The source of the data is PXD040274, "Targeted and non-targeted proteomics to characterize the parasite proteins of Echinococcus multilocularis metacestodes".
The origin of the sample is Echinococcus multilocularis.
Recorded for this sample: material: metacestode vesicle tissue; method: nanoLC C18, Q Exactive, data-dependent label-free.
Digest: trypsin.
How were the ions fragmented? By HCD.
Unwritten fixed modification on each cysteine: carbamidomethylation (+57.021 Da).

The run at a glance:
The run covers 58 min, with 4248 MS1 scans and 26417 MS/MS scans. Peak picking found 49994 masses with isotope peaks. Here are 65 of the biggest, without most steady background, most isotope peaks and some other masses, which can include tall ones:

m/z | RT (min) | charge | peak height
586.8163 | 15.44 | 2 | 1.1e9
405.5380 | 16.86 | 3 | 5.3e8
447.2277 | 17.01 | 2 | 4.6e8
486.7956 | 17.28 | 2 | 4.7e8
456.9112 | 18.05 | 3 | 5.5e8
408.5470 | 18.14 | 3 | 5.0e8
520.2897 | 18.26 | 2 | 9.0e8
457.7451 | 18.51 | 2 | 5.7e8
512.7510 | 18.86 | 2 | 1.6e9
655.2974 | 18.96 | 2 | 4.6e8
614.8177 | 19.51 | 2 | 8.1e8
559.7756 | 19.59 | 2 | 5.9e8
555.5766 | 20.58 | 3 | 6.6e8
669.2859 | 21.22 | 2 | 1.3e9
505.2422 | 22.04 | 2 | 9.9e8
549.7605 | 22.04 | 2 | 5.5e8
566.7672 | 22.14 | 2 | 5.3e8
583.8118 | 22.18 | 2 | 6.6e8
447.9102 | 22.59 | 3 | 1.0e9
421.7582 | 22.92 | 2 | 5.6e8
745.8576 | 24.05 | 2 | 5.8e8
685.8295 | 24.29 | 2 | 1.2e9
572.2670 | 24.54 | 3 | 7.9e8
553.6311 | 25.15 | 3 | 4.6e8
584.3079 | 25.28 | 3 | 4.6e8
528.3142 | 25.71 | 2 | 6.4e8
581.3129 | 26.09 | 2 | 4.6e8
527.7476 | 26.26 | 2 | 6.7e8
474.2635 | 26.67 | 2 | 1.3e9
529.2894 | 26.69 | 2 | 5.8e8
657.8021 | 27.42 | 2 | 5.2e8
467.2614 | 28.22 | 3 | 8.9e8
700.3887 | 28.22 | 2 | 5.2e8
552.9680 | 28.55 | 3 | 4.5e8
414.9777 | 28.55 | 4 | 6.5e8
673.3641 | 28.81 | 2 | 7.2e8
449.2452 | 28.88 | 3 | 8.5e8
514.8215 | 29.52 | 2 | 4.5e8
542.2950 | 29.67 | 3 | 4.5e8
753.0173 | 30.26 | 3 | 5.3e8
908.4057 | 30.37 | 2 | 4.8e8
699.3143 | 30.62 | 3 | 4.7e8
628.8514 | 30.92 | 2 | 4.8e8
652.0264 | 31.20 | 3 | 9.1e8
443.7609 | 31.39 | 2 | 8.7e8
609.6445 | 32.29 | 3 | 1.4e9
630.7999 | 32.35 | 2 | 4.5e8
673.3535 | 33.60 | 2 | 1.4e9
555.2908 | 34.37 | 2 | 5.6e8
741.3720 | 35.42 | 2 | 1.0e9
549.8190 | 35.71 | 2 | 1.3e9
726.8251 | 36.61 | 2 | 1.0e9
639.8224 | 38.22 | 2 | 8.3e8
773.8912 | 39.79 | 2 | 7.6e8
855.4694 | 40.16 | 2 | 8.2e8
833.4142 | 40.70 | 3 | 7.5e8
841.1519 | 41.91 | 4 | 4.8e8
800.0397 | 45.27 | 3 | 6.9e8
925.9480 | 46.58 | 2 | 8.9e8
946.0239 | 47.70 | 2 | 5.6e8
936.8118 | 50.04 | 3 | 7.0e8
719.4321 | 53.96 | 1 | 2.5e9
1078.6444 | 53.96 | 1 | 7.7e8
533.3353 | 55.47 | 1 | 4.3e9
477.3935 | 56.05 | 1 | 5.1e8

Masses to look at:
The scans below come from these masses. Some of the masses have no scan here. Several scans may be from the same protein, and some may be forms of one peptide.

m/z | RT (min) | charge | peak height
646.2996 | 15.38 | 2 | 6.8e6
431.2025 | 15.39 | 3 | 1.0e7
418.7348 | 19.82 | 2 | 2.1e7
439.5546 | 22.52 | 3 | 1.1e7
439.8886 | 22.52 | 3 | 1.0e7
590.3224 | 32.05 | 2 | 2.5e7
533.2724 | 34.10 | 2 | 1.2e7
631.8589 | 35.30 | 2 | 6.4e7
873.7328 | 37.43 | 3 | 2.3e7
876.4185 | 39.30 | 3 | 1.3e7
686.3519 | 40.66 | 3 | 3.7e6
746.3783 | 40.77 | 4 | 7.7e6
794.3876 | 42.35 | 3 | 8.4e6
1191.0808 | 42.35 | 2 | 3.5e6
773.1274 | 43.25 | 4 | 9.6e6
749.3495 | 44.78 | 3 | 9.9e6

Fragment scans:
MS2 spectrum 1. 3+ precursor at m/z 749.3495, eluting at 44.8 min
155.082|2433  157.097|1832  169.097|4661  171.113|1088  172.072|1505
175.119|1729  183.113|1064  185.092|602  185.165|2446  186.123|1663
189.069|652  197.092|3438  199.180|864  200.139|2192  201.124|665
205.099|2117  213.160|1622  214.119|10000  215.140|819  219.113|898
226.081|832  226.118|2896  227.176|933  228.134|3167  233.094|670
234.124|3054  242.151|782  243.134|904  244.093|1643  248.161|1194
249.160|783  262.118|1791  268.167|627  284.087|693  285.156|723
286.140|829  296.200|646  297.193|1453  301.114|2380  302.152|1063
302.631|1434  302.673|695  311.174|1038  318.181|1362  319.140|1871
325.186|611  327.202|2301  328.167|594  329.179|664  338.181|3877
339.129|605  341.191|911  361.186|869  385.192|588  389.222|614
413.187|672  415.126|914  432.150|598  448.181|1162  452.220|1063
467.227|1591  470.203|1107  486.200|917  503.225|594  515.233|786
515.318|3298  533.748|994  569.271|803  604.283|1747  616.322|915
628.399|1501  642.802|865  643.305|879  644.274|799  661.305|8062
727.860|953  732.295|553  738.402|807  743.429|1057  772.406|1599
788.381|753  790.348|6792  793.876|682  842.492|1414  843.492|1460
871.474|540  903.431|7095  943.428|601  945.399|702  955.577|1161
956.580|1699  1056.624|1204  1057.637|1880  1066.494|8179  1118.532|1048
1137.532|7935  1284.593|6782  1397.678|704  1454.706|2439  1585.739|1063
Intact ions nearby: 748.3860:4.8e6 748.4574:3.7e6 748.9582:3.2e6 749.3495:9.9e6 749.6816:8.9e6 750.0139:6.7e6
Annotated peaks: 214.119 b2; 1066.494 y8; 1137.532 y9; 903.431 y7; 790.348 y6; 1284.593 y10; 338.181 y2; 197.092 b2-NH3; 234.124 int(NF-CO); 1454.706 y12; 301.114 int(GNE); 205.099 int(FG); 319.140 int(NFG); 262.118 int(NF); 604.283 y4; 175.119 y1; 186.123 a2; 244.093 int(NE); 467.227 y3; 172.072 int(GN); 318.181 int(GLF); 448.181 int(FGNE); 171.113 int(GL); 1585.739 b14; 302.152 int(MGL); 452.220 y7++; 533.748 y8++; 727.860 y12++; 243.134 int(LE); 219.113 int(FA); 643.305 y10++ isotope; 361.186 b3; 642.802 y10++; 226.081 int(NE-H2O); 215.140 int(LE-CO); 569.271 y9++; 644.274 b6-NH3; 1397.678 y11; 189.069 int(MG); 943.428 y16++
What it could be:
- VNFGNEMGLFAYLEGHEYR (99%)
Likely interfering peptide: VLNLTLVDLPGITK/2 at m/z 748.46, with 213.160 b2; 248.161 y2; 327.202 b3; 515.318 y5; 628.399 y6; 743.429 y7; 842.492 y8; 955.577 y9; 1056.624 y10

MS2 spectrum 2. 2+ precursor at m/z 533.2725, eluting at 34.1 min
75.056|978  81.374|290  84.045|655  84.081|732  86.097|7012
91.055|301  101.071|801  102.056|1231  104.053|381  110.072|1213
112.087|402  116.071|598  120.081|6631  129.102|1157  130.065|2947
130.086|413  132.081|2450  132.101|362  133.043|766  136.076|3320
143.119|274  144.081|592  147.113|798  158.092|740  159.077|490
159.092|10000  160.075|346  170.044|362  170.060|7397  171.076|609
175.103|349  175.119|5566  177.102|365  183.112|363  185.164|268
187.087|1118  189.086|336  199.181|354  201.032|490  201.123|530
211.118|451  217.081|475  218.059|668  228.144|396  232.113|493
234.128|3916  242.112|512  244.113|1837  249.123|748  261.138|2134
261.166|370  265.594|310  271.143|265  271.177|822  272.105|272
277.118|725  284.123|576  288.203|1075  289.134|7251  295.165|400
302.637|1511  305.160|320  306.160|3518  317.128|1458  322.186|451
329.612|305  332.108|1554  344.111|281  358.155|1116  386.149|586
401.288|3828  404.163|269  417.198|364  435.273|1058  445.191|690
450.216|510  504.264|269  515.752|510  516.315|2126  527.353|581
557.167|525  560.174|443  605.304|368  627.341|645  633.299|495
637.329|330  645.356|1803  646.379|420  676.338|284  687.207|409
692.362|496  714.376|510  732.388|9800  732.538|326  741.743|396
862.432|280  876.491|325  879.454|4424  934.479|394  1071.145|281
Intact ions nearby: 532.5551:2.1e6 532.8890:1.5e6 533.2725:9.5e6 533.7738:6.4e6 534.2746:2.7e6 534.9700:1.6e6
Annotated peaks: 159.092 imm W; 732.388 y6; 86.097 imm L/I; 120.081 imm F; 175.119 y1; 879.454 y7; 401.288 y3; 306.160 a2; 516.315 y4; 645.356 y5; 332.108 int(SED); 102.056 imm E; 288.203 y2; 271.177 y2-NH3; 158.092 y1-NH3; 445.191 int(SEDI); 84.045 imm E-H2O; 627.341 y5-H2O; 714.376 y6-H2O; 217.081 int(SE); 112.087 imm R-NH3; 189.086 int(SE-CO); 862.432 y7-NH3
What it could be:
- WFSEDIIR (99%)

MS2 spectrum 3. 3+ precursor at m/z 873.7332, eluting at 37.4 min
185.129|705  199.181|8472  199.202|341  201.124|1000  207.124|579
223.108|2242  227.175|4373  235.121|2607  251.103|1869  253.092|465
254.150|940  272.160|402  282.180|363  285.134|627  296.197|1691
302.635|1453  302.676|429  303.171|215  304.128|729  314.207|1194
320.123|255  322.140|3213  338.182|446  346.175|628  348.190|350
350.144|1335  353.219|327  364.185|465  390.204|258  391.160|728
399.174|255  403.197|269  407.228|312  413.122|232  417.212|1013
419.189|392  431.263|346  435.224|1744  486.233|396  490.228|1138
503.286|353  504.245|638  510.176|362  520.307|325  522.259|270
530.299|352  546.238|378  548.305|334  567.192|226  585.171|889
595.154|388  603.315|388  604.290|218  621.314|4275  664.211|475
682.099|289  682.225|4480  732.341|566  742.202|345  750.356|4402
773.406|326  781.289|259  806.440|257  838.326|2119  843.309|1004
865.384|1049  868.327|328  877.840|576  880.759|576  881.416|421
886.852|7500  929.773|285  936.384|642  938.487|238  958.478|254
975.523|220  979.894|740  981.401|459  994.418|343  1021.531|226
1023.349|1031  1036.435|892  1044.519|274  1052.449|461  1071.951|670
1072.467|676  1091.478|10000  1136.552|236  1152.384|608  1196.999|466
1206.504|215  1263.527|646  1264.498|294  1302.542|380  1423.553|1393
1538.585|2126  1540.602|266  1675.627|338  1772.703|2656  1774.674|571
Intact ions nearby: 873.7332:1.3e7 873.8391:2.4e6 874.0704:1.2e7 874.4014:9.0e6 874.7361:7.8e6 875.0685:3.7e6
Annotated peaks: 1091.478 y8; 199.181 a2; 886.852 y14++; 682.225 int(PHDCGD); 750.356 y5; 227.175 b2; 621.314 y4; 322.140 int(SYA); 1772.703 y14; 235.121 int(PH); 223.108 int(SY-CO); 1538.585 y12; 838.326 y13++; 251.103 int(SY); 435.224 int(LSYA); 296.197 b3-H2O; 1423.553 y11; 350.144 int(PHD); 314.207 b3; 865.384 y6; 201.124 int(LS); 254.150 int(ALS-H2O); 1036.435 y17++; 979.894 y16++; 304.128 int(SYA-H2O); 185.129 int(AL); 1071.951 y18++; 1263.527 y10; 936.384 y15++; 346.175 int(LSY-H2O); 207.124 int(PH-CO); 877.840 y14-H2O++; 732.341 y5-H2O; 1196.999 y20++; 253.092 int(HD); 364.185 int(LSY); 338.182 y2; 272.160 int(ALS); 546.238 y8++; 510.176 int(PHDC); 530.299 b5-H2O; 348.190 int(YAL); 994.418 y7; 1675.627 y13; 548.305 b5; 413.122 int(HDC); 604.290 y4-NH3; 1206.504 y9
What it could be:
- ILSYALSVPHDCGDPEDEPWYR (99%)

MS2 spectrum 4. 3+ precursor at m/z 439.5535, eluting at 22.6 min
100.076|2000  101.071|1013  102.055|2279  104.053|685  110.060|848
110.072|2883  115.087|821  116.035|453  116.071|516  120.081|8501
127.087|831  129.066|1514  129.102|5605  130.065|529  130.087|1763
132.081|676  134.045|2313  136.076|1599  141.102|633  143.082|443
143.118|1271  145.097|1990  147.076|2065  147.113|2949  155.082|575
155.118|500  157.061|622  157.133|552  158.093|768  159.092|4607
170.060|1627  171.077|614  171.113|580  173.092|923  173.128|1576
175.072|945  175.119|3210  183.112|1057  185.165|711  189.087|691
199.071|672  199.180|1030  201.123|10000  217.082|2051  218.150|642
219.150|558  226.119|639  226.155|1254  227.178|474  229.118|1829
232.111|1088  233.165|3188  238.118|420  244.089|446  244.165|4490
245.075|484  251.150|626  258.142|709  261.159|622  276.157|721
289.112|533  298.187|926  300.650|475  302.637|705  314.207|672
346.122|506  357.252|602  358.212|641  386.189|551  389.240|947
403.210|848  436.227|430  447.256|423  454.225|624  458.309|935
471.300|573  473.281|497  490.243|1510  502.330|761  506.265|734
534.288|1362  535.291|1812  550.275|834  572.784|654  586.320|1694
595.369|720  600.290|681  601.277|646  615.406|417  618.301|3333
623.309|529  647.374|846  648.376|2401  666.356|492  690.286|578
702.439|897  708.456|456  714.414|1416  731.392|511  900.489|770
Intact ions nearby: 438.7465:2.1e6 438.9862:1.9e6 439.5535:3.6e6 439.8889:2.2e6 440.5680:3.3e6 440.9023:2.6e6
Annotated peaks: 129.102 y1-H2O; 159.092 imm W; 244.165 y2; 147.113 y1; 102.055 imm E; 145.097 a2; 130.087 y1-NH3; 586.320 y5; 714.414 y6; 226.155 y2-H2O; 173.092 b2; 900.489 y7; 506.265 y8-H2O++; 572.784 y9++; 358.212 y3; 155.082 b2-H2O; 623.309 y10++
What it could be:
- ATDEWKDLNPK (99%)

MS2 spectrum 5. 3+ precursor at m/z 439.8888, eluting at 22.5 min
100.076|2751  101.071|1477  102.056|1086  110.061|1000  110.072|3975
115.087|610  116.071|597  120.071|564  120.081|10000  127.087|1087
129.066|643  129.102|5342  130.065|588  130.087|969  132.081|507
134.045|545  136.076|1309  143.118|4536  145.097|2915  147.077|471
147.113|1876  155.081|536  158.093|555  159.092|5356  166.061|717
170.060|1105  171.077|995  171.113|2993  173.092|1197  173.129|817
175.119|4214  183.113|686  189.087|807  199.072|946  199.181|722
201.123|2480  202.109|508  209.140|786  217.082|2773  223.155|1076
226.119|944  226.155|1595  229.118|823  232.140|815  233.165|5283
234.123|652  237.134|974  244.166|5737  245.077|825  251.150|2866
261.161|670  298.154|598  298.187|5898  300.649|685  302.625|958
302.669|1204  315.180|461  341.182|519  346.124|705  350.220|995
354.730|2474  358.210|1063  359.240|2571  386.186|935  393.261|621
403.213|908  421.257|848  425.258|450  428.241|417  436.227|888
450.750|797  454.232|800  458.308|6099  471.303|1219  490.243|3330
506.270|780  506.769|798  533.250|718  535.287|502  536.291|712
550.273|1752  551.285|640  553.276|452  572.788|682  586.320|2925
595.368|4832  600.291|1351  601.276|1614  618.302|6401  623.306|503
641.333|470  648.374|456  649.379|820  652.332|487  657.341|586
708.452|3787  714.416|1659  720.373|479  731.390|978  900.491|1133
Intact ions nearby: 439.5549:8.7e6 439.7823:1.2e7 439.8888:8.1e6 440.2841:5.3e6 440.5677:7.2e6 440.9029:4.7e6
Annotated peaks: 244.166 y2; 159.092 imm W; 129.102 y1-H2O; 586.320 y5; 145.097 a2; 147.113 y1; 714.416 y6; 226.155 y2-H2O; 173.092 b2; 900.491 y7; 102.056 imm E; 358.210 y3; 130.087 y1-NH3; 506.769 y8-H2O++ isotope; 450.750 y7++; 506.270 y8-H2O++; 572.788 y9++; 155.081 b2-H2O; 341.182 y3-NH3; 623.306 y10++
What it could be:
- ATDEWKDLNPK with an M+1 precursor (99%)

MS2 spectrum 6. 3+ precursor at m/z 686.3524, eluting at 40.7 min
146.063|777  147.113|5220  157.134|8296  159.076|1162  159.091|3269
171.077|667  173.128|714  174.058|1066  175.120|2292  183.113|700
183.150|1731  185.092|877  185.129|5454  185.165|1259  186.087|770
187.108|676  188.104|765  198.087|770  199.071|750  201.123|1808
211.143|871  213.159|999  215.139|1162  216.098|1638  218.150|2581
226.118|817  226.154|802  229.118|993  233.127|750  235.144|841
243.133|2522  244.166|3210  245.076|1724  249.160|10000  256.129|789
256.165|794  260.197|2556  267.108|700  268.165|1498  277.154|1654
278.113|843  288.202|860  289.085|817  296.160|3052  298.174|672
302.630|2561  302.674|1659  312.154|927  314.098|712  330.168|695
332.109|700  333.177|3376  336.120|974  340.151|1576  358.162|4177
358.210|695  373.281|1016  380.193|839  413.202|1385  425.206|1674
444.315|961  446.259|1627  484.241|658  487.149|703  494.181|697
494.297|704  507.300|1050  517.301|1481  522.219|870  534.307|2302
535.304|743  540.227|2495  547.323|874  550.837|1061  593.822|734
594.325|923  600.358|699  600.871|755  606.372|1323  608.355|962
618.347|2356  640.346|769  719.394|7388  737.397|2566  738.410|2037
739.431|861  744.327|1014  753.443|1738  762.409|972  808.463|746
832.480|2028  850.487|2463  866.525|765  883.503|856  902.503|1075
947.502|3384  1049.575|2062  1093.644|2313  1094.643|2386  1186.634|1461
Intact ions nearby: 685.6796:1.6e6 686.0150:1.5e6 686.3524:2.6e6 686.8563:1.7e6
Annotated peaks: 249.160 a2; 147.113 y1; 159.091 imm W; 260.197 y2; 1049.575 y9; 277.154 b2; 1186.634 y10; 902.503 y8; 373.281 y3; 444.315 y4; 594.325 y10++ isotope; 593.822 y10++
What it could be:
- LYNTYDVHFNASWALLK with an M+2 precursor (90%)

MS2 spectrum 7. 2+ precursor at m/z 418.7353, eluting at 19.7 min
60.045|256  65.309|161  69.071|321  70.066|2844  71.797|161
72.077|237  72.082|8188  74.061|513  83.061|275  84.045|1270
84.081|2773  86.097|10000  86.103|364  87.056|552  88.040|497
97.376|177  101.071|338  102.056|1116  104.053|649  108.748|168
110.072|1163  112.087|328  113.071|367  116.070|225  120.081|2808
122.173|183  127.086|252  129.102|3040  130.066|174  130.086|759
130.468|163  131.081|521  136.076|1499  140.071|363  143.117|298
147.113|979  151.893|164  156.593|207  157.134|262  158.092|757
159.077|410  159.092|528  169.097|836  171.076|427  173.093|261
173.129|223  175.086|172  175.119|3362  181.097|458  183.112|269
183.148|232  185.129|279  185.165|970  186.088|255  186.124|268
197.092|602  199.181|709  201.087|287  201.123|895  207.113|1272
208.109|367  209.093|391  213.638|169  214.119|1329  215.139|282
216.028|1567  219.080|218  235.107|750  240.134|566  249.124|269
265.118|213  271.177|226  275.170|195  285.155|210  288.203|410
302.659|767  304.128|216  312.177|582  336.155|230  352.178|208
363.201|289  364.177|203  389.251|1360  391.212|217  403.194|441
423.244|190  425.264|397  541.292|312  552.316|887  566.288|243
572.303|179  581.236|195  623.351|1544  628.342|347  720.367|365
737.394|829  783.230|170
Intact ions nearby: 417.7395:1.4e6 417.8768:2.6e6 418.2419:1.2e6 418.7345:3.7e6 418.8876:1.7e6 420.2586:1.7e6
Annotated peaks: 86.097 imm L/I; 72.082 imm V; 175.119 y1; 623.351 y5; 136.076 imm Y; 389.251 y3; 214.119 b2; 207.113 int(AY-CO); 552.316 y4; 737.394 y6; 158.092 y1-NH3; 235.107 int(AY); 197.092 b2-NH3; 312.177 y5++; 87.056 imm N; 74.061 imm T; 288.203 y2; 720.367 y6-NH3; 112.087 imm R-NH3; 215.139 int(TL); 186.124 a2; 186.088 int(NA); 336.155 int(AYT); 271.177 y2-NH3; 265.118 int(YT); 285.155 b3
What it could be:
- VNAYTLR (99%)

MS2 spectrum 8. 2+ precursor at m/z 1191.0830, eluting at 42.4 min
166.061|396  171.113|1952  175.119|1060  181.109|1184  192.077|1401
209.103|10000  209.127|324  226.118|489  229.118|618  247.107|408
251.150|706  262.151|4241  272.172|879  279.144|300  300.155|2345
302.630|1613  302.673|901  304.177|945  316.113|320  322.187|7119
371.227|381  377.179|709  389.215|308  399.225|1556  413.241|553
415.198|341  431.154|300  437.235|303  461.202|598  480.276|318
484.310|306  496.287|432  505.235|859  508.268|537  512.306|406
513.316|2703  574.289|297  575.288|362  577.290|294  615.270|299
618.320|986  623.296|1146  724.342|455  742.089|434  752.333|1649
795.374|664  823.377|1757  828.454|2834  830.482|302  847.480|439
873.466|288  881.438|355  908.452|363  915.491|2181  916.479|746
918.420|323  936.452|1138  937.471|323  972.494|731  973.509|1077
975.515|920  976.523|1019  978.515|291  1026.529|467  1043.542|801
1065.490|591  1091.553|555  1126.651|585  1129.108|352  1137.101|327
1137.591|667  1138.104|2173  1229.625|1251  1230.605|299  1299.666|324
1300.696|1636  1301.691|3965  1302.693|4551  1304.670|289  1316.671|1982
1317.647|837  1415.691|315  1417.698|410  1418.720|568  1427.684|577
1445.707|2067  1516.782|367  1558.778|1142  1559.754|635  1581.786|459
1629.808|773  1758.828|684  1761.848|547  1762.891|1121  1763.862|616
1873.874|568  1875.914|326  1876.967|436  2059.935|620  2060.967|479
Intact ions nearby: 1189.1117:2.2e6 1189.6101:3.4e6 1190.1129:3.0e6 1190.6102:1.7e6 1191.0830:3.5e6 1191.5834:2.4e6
Annotated peaks: 209.103 b2; 322.187 b3; 262.151 y2; 828.454 y7; 915.491 y8; 1445.707 y12; 1316.671 y11; 823.377 b7; 752.333 b6; 1229.625 y10; 181.109 a2; 623.296 b5; 1558.778 y13; 936.452 b8; 175.119 y1; 618.320 y5; 304.177 b3-H2O; 505.235 y4; 1043.542 y9; 1629.808 y14; 377.179 y3; 251.150 int(HL); 795.374 a7; 2059.935 y17; 1763.862 b15; 1065.490 b9; 1427.684 y12-H2O; 1873.874 y16; 508.268 b4; 1026.529 y9-NH3; 724.342 a6; 415.198 int(LWD); 316.113 int(DEA); 431.154 int(WDE)
What it could be:
- AHLWDEAIESWQSPILQDSR (99%)

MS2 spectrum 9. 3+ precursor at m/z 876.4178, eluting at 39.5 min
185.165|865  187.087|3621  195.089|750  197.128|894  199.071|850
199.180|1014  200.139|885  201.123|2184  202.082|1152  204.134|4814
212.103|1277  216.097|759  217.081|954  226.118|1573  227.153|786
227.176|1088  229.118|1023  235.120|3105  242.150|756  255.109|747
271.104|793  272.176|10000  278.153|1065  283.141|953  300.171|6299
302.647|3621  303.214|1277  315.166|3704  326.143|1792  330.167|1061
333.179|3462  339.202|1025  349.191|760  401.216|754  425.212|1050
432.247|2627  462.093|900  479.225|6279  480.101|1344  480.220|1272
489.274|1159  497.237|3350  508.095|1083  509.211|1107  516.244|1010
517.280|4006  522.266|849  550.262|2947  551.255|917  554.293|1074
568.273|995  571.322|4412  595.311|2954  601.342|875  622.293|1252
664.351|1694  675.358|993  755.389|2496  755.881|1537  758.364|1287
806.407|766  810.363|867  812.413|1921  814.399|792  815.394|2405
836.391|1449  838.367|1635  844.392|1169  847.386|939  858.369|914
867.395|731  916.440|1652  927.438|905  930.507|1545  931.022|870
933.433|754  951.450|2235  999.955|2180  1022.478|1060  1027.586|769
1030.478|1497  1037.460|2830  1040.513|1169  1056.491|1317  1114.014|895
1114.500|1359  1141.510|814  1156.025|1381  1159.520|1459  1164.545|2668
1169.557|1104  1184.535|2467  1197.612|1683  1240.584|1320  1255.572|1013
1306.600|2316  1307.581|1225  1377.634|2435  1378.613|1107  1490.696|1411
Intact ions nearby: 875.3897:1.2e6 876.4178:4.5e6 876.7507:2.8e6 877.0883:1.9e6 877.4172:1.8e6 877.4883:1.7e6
Annotated peaks: 272.176 a2; 300.171 b2; 204.134 y2; 315.166 y3-H2O; 333.179 y3; 595.311 y5; 1164.545 y21++; 432.247 y4; 1377.634 y12; 815.394 y7; 1306.600 y11; 999.955 y18++; 916.440 y8; 1030.478 y9; 1159.520 y10; 1490.696 y13; 1156.025 y21-NH3++; 1056.491 y19++; 758.364 y6; 330.167 int(TDL); 516.244 b4; 847.386 b15-H2O++; 1114.014 y20++; 1141.510 y10-H2O; 814.399 b7; 401.216 b3
What it could be:
- LWTDLGQEGHLAFENTGYYVEGK (99%)

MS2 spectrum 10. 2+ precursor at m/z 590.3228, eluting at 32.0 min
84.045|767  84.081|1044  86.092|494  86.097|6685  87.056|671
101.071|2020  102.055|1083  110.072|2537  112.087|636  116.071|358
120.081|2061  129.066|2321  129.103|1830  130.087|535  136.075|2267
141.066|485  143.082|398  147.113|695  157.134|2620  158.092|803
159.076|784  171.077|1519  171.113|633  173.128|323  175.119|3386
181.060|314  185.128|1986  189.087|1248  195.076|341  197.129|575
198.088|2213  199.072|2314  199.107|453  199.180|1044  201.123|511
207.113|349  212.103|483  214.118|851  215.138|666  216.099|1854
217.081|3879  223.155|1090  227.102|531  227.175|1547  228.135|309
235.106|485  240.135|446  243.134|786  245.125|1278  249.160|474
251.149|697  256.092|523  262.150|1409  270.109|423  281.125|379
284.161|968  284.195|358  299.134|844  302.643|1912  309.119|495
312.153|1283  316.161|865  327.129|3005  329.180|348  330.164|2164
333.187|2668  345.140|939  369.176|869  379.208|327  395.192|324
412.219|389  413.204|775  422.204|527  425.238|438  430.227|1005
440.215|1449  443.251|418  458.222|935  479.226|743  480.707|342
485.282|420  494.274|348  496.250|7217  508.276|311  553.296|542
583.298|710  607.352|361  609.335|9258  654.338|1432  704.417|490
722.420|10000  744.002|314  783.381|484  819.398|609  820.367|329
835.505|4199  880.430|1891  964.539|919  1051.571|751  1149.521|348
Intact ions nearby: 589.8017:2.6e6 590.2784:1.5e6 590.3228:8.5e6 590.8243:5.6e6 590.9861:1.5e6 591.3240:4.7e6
Annotated peaks: 722.420 y6; 609.335 y5; 496.250 y4; 86.097 imm L/I; 835.505 y7; 217.081 int(SE); 175.119 y1; 327.129 b4-H2O; 333.187 y3; 129.066 b2; 199.072 int(SE-H2O); 136.075 imm Y; 198.088 b3-H2O; 330.164 int(SEL); 101.071 a2; 216.099 b3; 227.175 int(LL); 440.215 b5-H2O; 262.150 y2; 312.153 int(SEL-H2O); 245.125 y2-NH3; 189.087 int(SE-CO); 102.055 imm E; 199.180 int(LL-CO); 430.227 a5; 345.140 b4; 458.222 b5; 964.539 y8; 316.161 y3-NH3; 158.092 y1-NH3; 243.134 int(EL); 159.076 int(AS); 84.045 imm E-H2O; 1051.571 y9; 479.226 y4-NH3; 215.138 int(EL-CO); 112.087 imm R-NH3; 553.296 b6-H2O; 704.417 y6-H2O; 235.106 int(YA); 141.066 int(AS-H2O); 443.251 int(SELL); 207.113 int(YA-CO)
What it could be:
- GASELLIYASR (99%)

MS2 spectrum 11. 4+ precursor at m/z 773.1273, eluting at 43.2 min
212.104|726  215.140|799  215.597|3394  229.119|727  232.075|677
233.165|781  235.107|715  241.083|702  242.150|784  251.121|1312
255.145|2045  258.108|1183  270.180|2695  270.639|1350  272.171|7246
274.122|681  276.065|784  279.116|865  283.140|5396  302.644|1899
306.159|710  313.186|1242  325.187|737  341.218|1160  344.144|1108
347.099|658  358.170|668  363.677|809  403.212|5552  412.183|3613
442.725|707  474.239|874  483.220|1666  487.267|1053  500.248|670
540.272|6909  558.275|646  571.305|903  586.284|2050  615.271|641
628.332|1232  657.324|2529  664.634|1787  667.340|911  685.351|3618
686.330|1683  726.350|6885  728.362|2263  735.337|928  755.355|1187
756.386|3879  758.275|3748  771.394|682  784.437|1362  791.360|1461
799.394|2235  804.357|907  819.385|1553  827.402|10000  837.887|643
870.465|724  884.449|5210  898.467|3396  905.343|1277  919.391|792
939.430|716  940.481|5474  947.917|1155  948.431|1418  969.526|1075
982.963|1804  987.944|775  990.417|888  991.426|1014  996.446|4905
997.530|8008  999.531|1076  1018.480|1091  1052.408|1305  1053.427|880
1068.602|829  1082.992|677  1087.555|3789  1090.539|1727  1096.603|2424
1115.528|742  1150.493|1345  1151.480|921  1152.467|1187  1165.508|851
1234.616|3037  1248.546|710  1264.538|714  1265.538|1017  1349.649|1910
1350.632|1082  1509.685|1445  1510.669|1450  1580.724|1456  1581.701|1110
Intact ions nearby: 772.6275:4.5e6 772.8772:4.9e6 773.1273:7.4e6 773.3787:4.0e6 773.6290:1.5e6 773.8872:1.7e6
Annotated peaks: 827.402 y6; 997.530 b11; 272.171 y2; 540.272 y4; 726.350 y5; 403.212 y3; 940.481 y7; 283.140 int(PGQ); 884.449 b10; 996.446 y16++; 1087.555 y8; 412.183 int(PGQE); 1234.616 y9; 270.180 b3; 1096.603 b12; 255.145 y2-NH3; 1349.649 y10; 664.634 y16+++; 483.220 int(PGQEA); 1580.724 y12; 1509.685 y11; 270.639 y4++; 313.186 int(VAAA); 258.108 int(QE); 341.218 b4; 947.917 y15++; 344.144 int(DDL); 1068.602 a12; 363.677 y5++; 215.140 int(LT); 242.150 int(VAA); 276.065 int(CD); 987.944 y16-NH3++; 229.119 int(DL); 939.430 b26+++; 442.725 b10++; 232.075 int(AC); 358.170 int(GGKD); 347.099 int(ACD)
What it could be:
- VVAAAGGKDDLVPGQEACDFFLTWHMPR with an M+2 precursor (99%)

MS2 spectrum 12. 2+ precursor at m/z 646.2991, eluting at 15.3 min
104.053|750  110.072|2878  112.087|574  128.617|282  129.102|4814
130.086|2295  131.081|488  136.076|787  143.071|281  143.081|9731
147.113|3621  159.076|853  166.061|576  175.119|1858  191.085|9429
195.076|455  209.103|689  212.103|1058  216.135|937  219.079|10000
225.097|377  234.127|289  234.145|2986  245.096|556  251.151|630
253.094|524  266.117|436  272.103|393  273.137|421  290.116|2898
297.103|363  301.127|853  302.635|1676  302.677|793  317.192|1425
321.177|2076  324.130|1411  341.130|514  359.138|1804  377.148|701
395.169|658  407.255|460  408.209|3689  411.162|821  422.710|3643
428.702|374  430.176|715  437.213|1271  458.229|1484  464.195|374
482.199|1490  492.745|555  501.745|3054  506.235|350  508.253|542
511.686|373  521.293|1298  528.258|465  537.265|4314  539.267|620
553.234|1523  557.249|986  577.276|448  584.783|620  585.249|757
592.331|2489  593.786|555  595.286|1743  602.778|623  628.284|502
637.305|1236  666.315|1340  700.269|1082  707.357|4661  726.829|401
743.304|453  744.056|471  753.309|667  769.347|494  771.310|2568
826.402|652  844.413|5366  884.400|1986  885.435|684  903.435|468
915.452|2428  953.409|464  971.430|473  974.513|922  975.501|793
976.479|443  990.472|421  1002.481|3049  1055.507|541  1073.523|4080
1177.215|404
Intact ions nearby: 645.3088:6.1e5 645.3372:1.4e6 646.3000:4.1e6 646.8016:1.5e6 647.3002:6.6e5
Annotated peaks: 219.079 b2; 191.085 a2; 844.413 y8; 129.102 y1-H2O; 707.357 y7; 537.265 y11++; 1073.523 y11; 408.209 y4; 422.710 y8++; 147.113 y1; 501.745 y10++; 1002.481 y10; 234.145 y2; 290.116 b3; 110.072 imm H; 771.310 b8; 592.331 y6; 915.452 y9; 130.086 y1-NH3; 321.177 y3; 884.400 b9; 359.138 b4-H2O; 458.229 y9++; 324.130 int(AHD); 521.293 y5; 437.213 int(HDAI); 700.269 b7; 557.249 a6; 216.135 y2-H2O; 159.076 int(AS); 411.162 int(SAHD); 585.249 b6; 104.053 imm M; 430.176 b5-H2O; 377.148 b4; 209.103 int(AH); 395.169 int(AHDA); 826.402 y8-H2O; 492.745 y10-H2O++; 1055.507 y11-H2O; 253.094 int(HD); 131.081 int(AS-CO); 971.430 b10; 528.258 y11-H2O++; 953.409 b10-H2O; 272.103 b3-H2O; 225.097 int(HD-CO)
What it could be:
- SMASAHDAISSSK (99%)

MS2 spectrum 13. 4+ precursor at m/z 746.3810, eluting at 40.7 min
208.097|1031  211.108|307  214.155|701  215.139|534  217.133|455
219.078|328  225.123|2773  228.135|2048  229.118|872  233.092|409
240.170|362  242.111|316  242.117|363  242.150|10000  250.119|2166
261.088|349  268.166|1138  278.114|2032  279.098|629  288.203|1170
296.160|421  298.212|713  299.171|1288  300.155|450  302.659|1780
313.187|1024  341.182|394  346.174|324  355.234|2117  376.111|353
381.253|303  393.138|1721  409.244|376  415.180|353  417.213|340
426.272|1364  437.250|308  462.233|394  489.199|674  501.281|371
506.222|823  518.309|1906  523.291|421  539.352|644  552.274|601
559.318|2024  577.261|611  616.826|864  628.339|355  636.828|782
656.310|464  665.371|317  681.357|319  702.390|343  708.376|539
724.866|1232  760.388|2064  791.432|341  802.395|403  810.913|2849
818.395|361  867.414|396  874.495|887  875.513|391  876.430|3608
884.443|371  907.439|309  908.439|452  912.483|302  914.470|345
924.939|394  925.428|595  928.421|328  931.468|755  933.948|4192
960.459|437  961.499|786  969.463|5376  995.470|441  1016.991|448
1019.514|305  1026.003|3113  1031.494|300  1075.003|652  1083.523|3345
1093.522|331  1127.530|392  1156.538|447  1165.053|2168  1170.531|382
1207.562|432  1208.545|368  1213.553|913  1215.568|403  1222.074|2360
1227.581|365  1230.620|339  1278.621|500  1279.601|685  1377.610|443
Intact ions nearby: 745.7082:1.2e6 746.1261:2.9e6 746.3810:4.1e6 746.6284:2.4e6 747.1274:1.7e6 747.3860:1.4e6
Annotated peaks: 242.150 b2; 969.463 y17++; 933.948 y16++; 876.430 y15++; 1083.523 y19++; 1026.003 y18++; 810.913 y14++; 225.123 b2-NH3; 1222.074 y21++; 1165.053 y20++; 250.119 int(NY-CO); 355.234 b3; 760.388 y13++; 228.135 int(IN); 278.114 int(NY); 559.318 y9++; 518.309 y4; 393.138 int(NYD); 426.272 b4; 299.171 int(AIN); 724.866 y12++; 313.187 int(QLA); 1213.553 y21-NH3++; 874.495 y7; 229.118 int(DL); 616.826 y10++; 506.222 int(INYD); 298.212 int(LAI); 214.155 a2; 1075.003 y19-NH3++; 539.352 b5; 279.098 int(YD); 925.428 y16-NH3++; 1278.621 y22++; 300.155 int(DLA); 1016.991 y18-H2O++; 1156.538 y20-NH3++; 960.459 y17-H2O++; 802.395 y14-NH3++; 867.414 y15-H2O++; 462.233 int(AINY); 924.939 y16-H2O++; 409.244 b4-NH3; 501.281 y4-NH3; 415.180 int(DLAD); 914.470 b8-NH3; 1230.620 b11; 681.357 y11++
What it could be:
- LQLAINYDLADMTASEDRSPMKPVFR with an M+1 precursor (99%)

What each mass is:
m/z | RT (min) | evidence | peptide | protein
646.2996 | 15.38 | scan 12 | SMASAHDAISSSK | Non lysosomal glucosylceramidase (A0A068YFZ6)
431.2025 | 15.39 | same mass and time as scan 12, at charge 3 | SMASAHDAISSSK | Non lysosomal glucosylceramidase (A0A068YFZ6)
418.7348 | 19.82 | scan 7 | VNAYTLR | Non lysosomal glucosylceramidase (A0A068YFZ6)
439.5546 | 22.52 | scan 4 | ATDEWKDLNPK | Non lysosomal glucosylceramidase (A0A068YFZ6)
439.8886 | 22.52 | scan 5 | ATDEWKDLNPK with an M+1 precursor | Non lysosomal glucosylceramidase (A0A068YFZ6)
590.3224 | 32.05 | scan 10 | GASELLIYASR | Non lysosomal glucosylceramidase (A0A068YFZ6)
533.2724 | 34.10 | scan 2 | WFSEDIIR | Non lysosomal glucosylceramidase (A0A068YFZ6)
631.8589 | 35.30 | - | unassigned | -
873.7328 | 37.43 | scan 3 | ILSYALSVPHDCGDPEDEPWYR | Non lysosomal glucosylceramidase (A0A068YFZ6)
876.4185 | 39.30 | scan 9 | LWTDLGQEGHLAFENTGYYVEGK | Non lysosomal glucosylceramidase (A0A068YFZ6)
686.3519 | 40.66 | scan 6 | LYNTYDVHFNASWALLK with an M+2 precursor | Non lysosomal glucosylceramidase (A0A068YFZ6)
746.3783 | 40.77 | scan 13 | LQLAINYDLADMTASEDRSPMKPVFR with an M+1 precursor | Non lysosomal glucosylceramidase (A0A068YFZ6)
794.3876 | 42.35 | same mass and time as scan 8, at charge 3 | AHLWDEAIESWQSPILQDSR | Non lysosomal glucosylceramidase (A0A068YFZ6)
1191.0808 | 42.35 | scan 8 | AHLWDEAIESWQSPILQDSR | Non lysosomal glucosylceramidase (A0A068YFZ6)
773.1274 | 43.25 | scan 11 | VVAAAGGKDDLVPGQEACDFFLTWHMPR with an M+2 precursor | Non lysosomal glucosylceramidase (A0A068YFZ6)
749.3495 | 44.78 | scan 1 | VNFGNEMGLFAYLEGHEYR | Non lysosomal glucosylceramidase (A0A068YFZ6)

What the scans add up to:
- Scans 1, 2, 3, 4, 5, 6, 7, 8, 9, 10, 11, 12 and 13: 12 peptides of Non lysosomal glucosylceramidase (EmuJ_000876700, A0A068YFZ6). These scans cover residues 340-375, 392-419, 436-454, 456-475, 579-614, 619-644 and 652-691 of its 984 residues.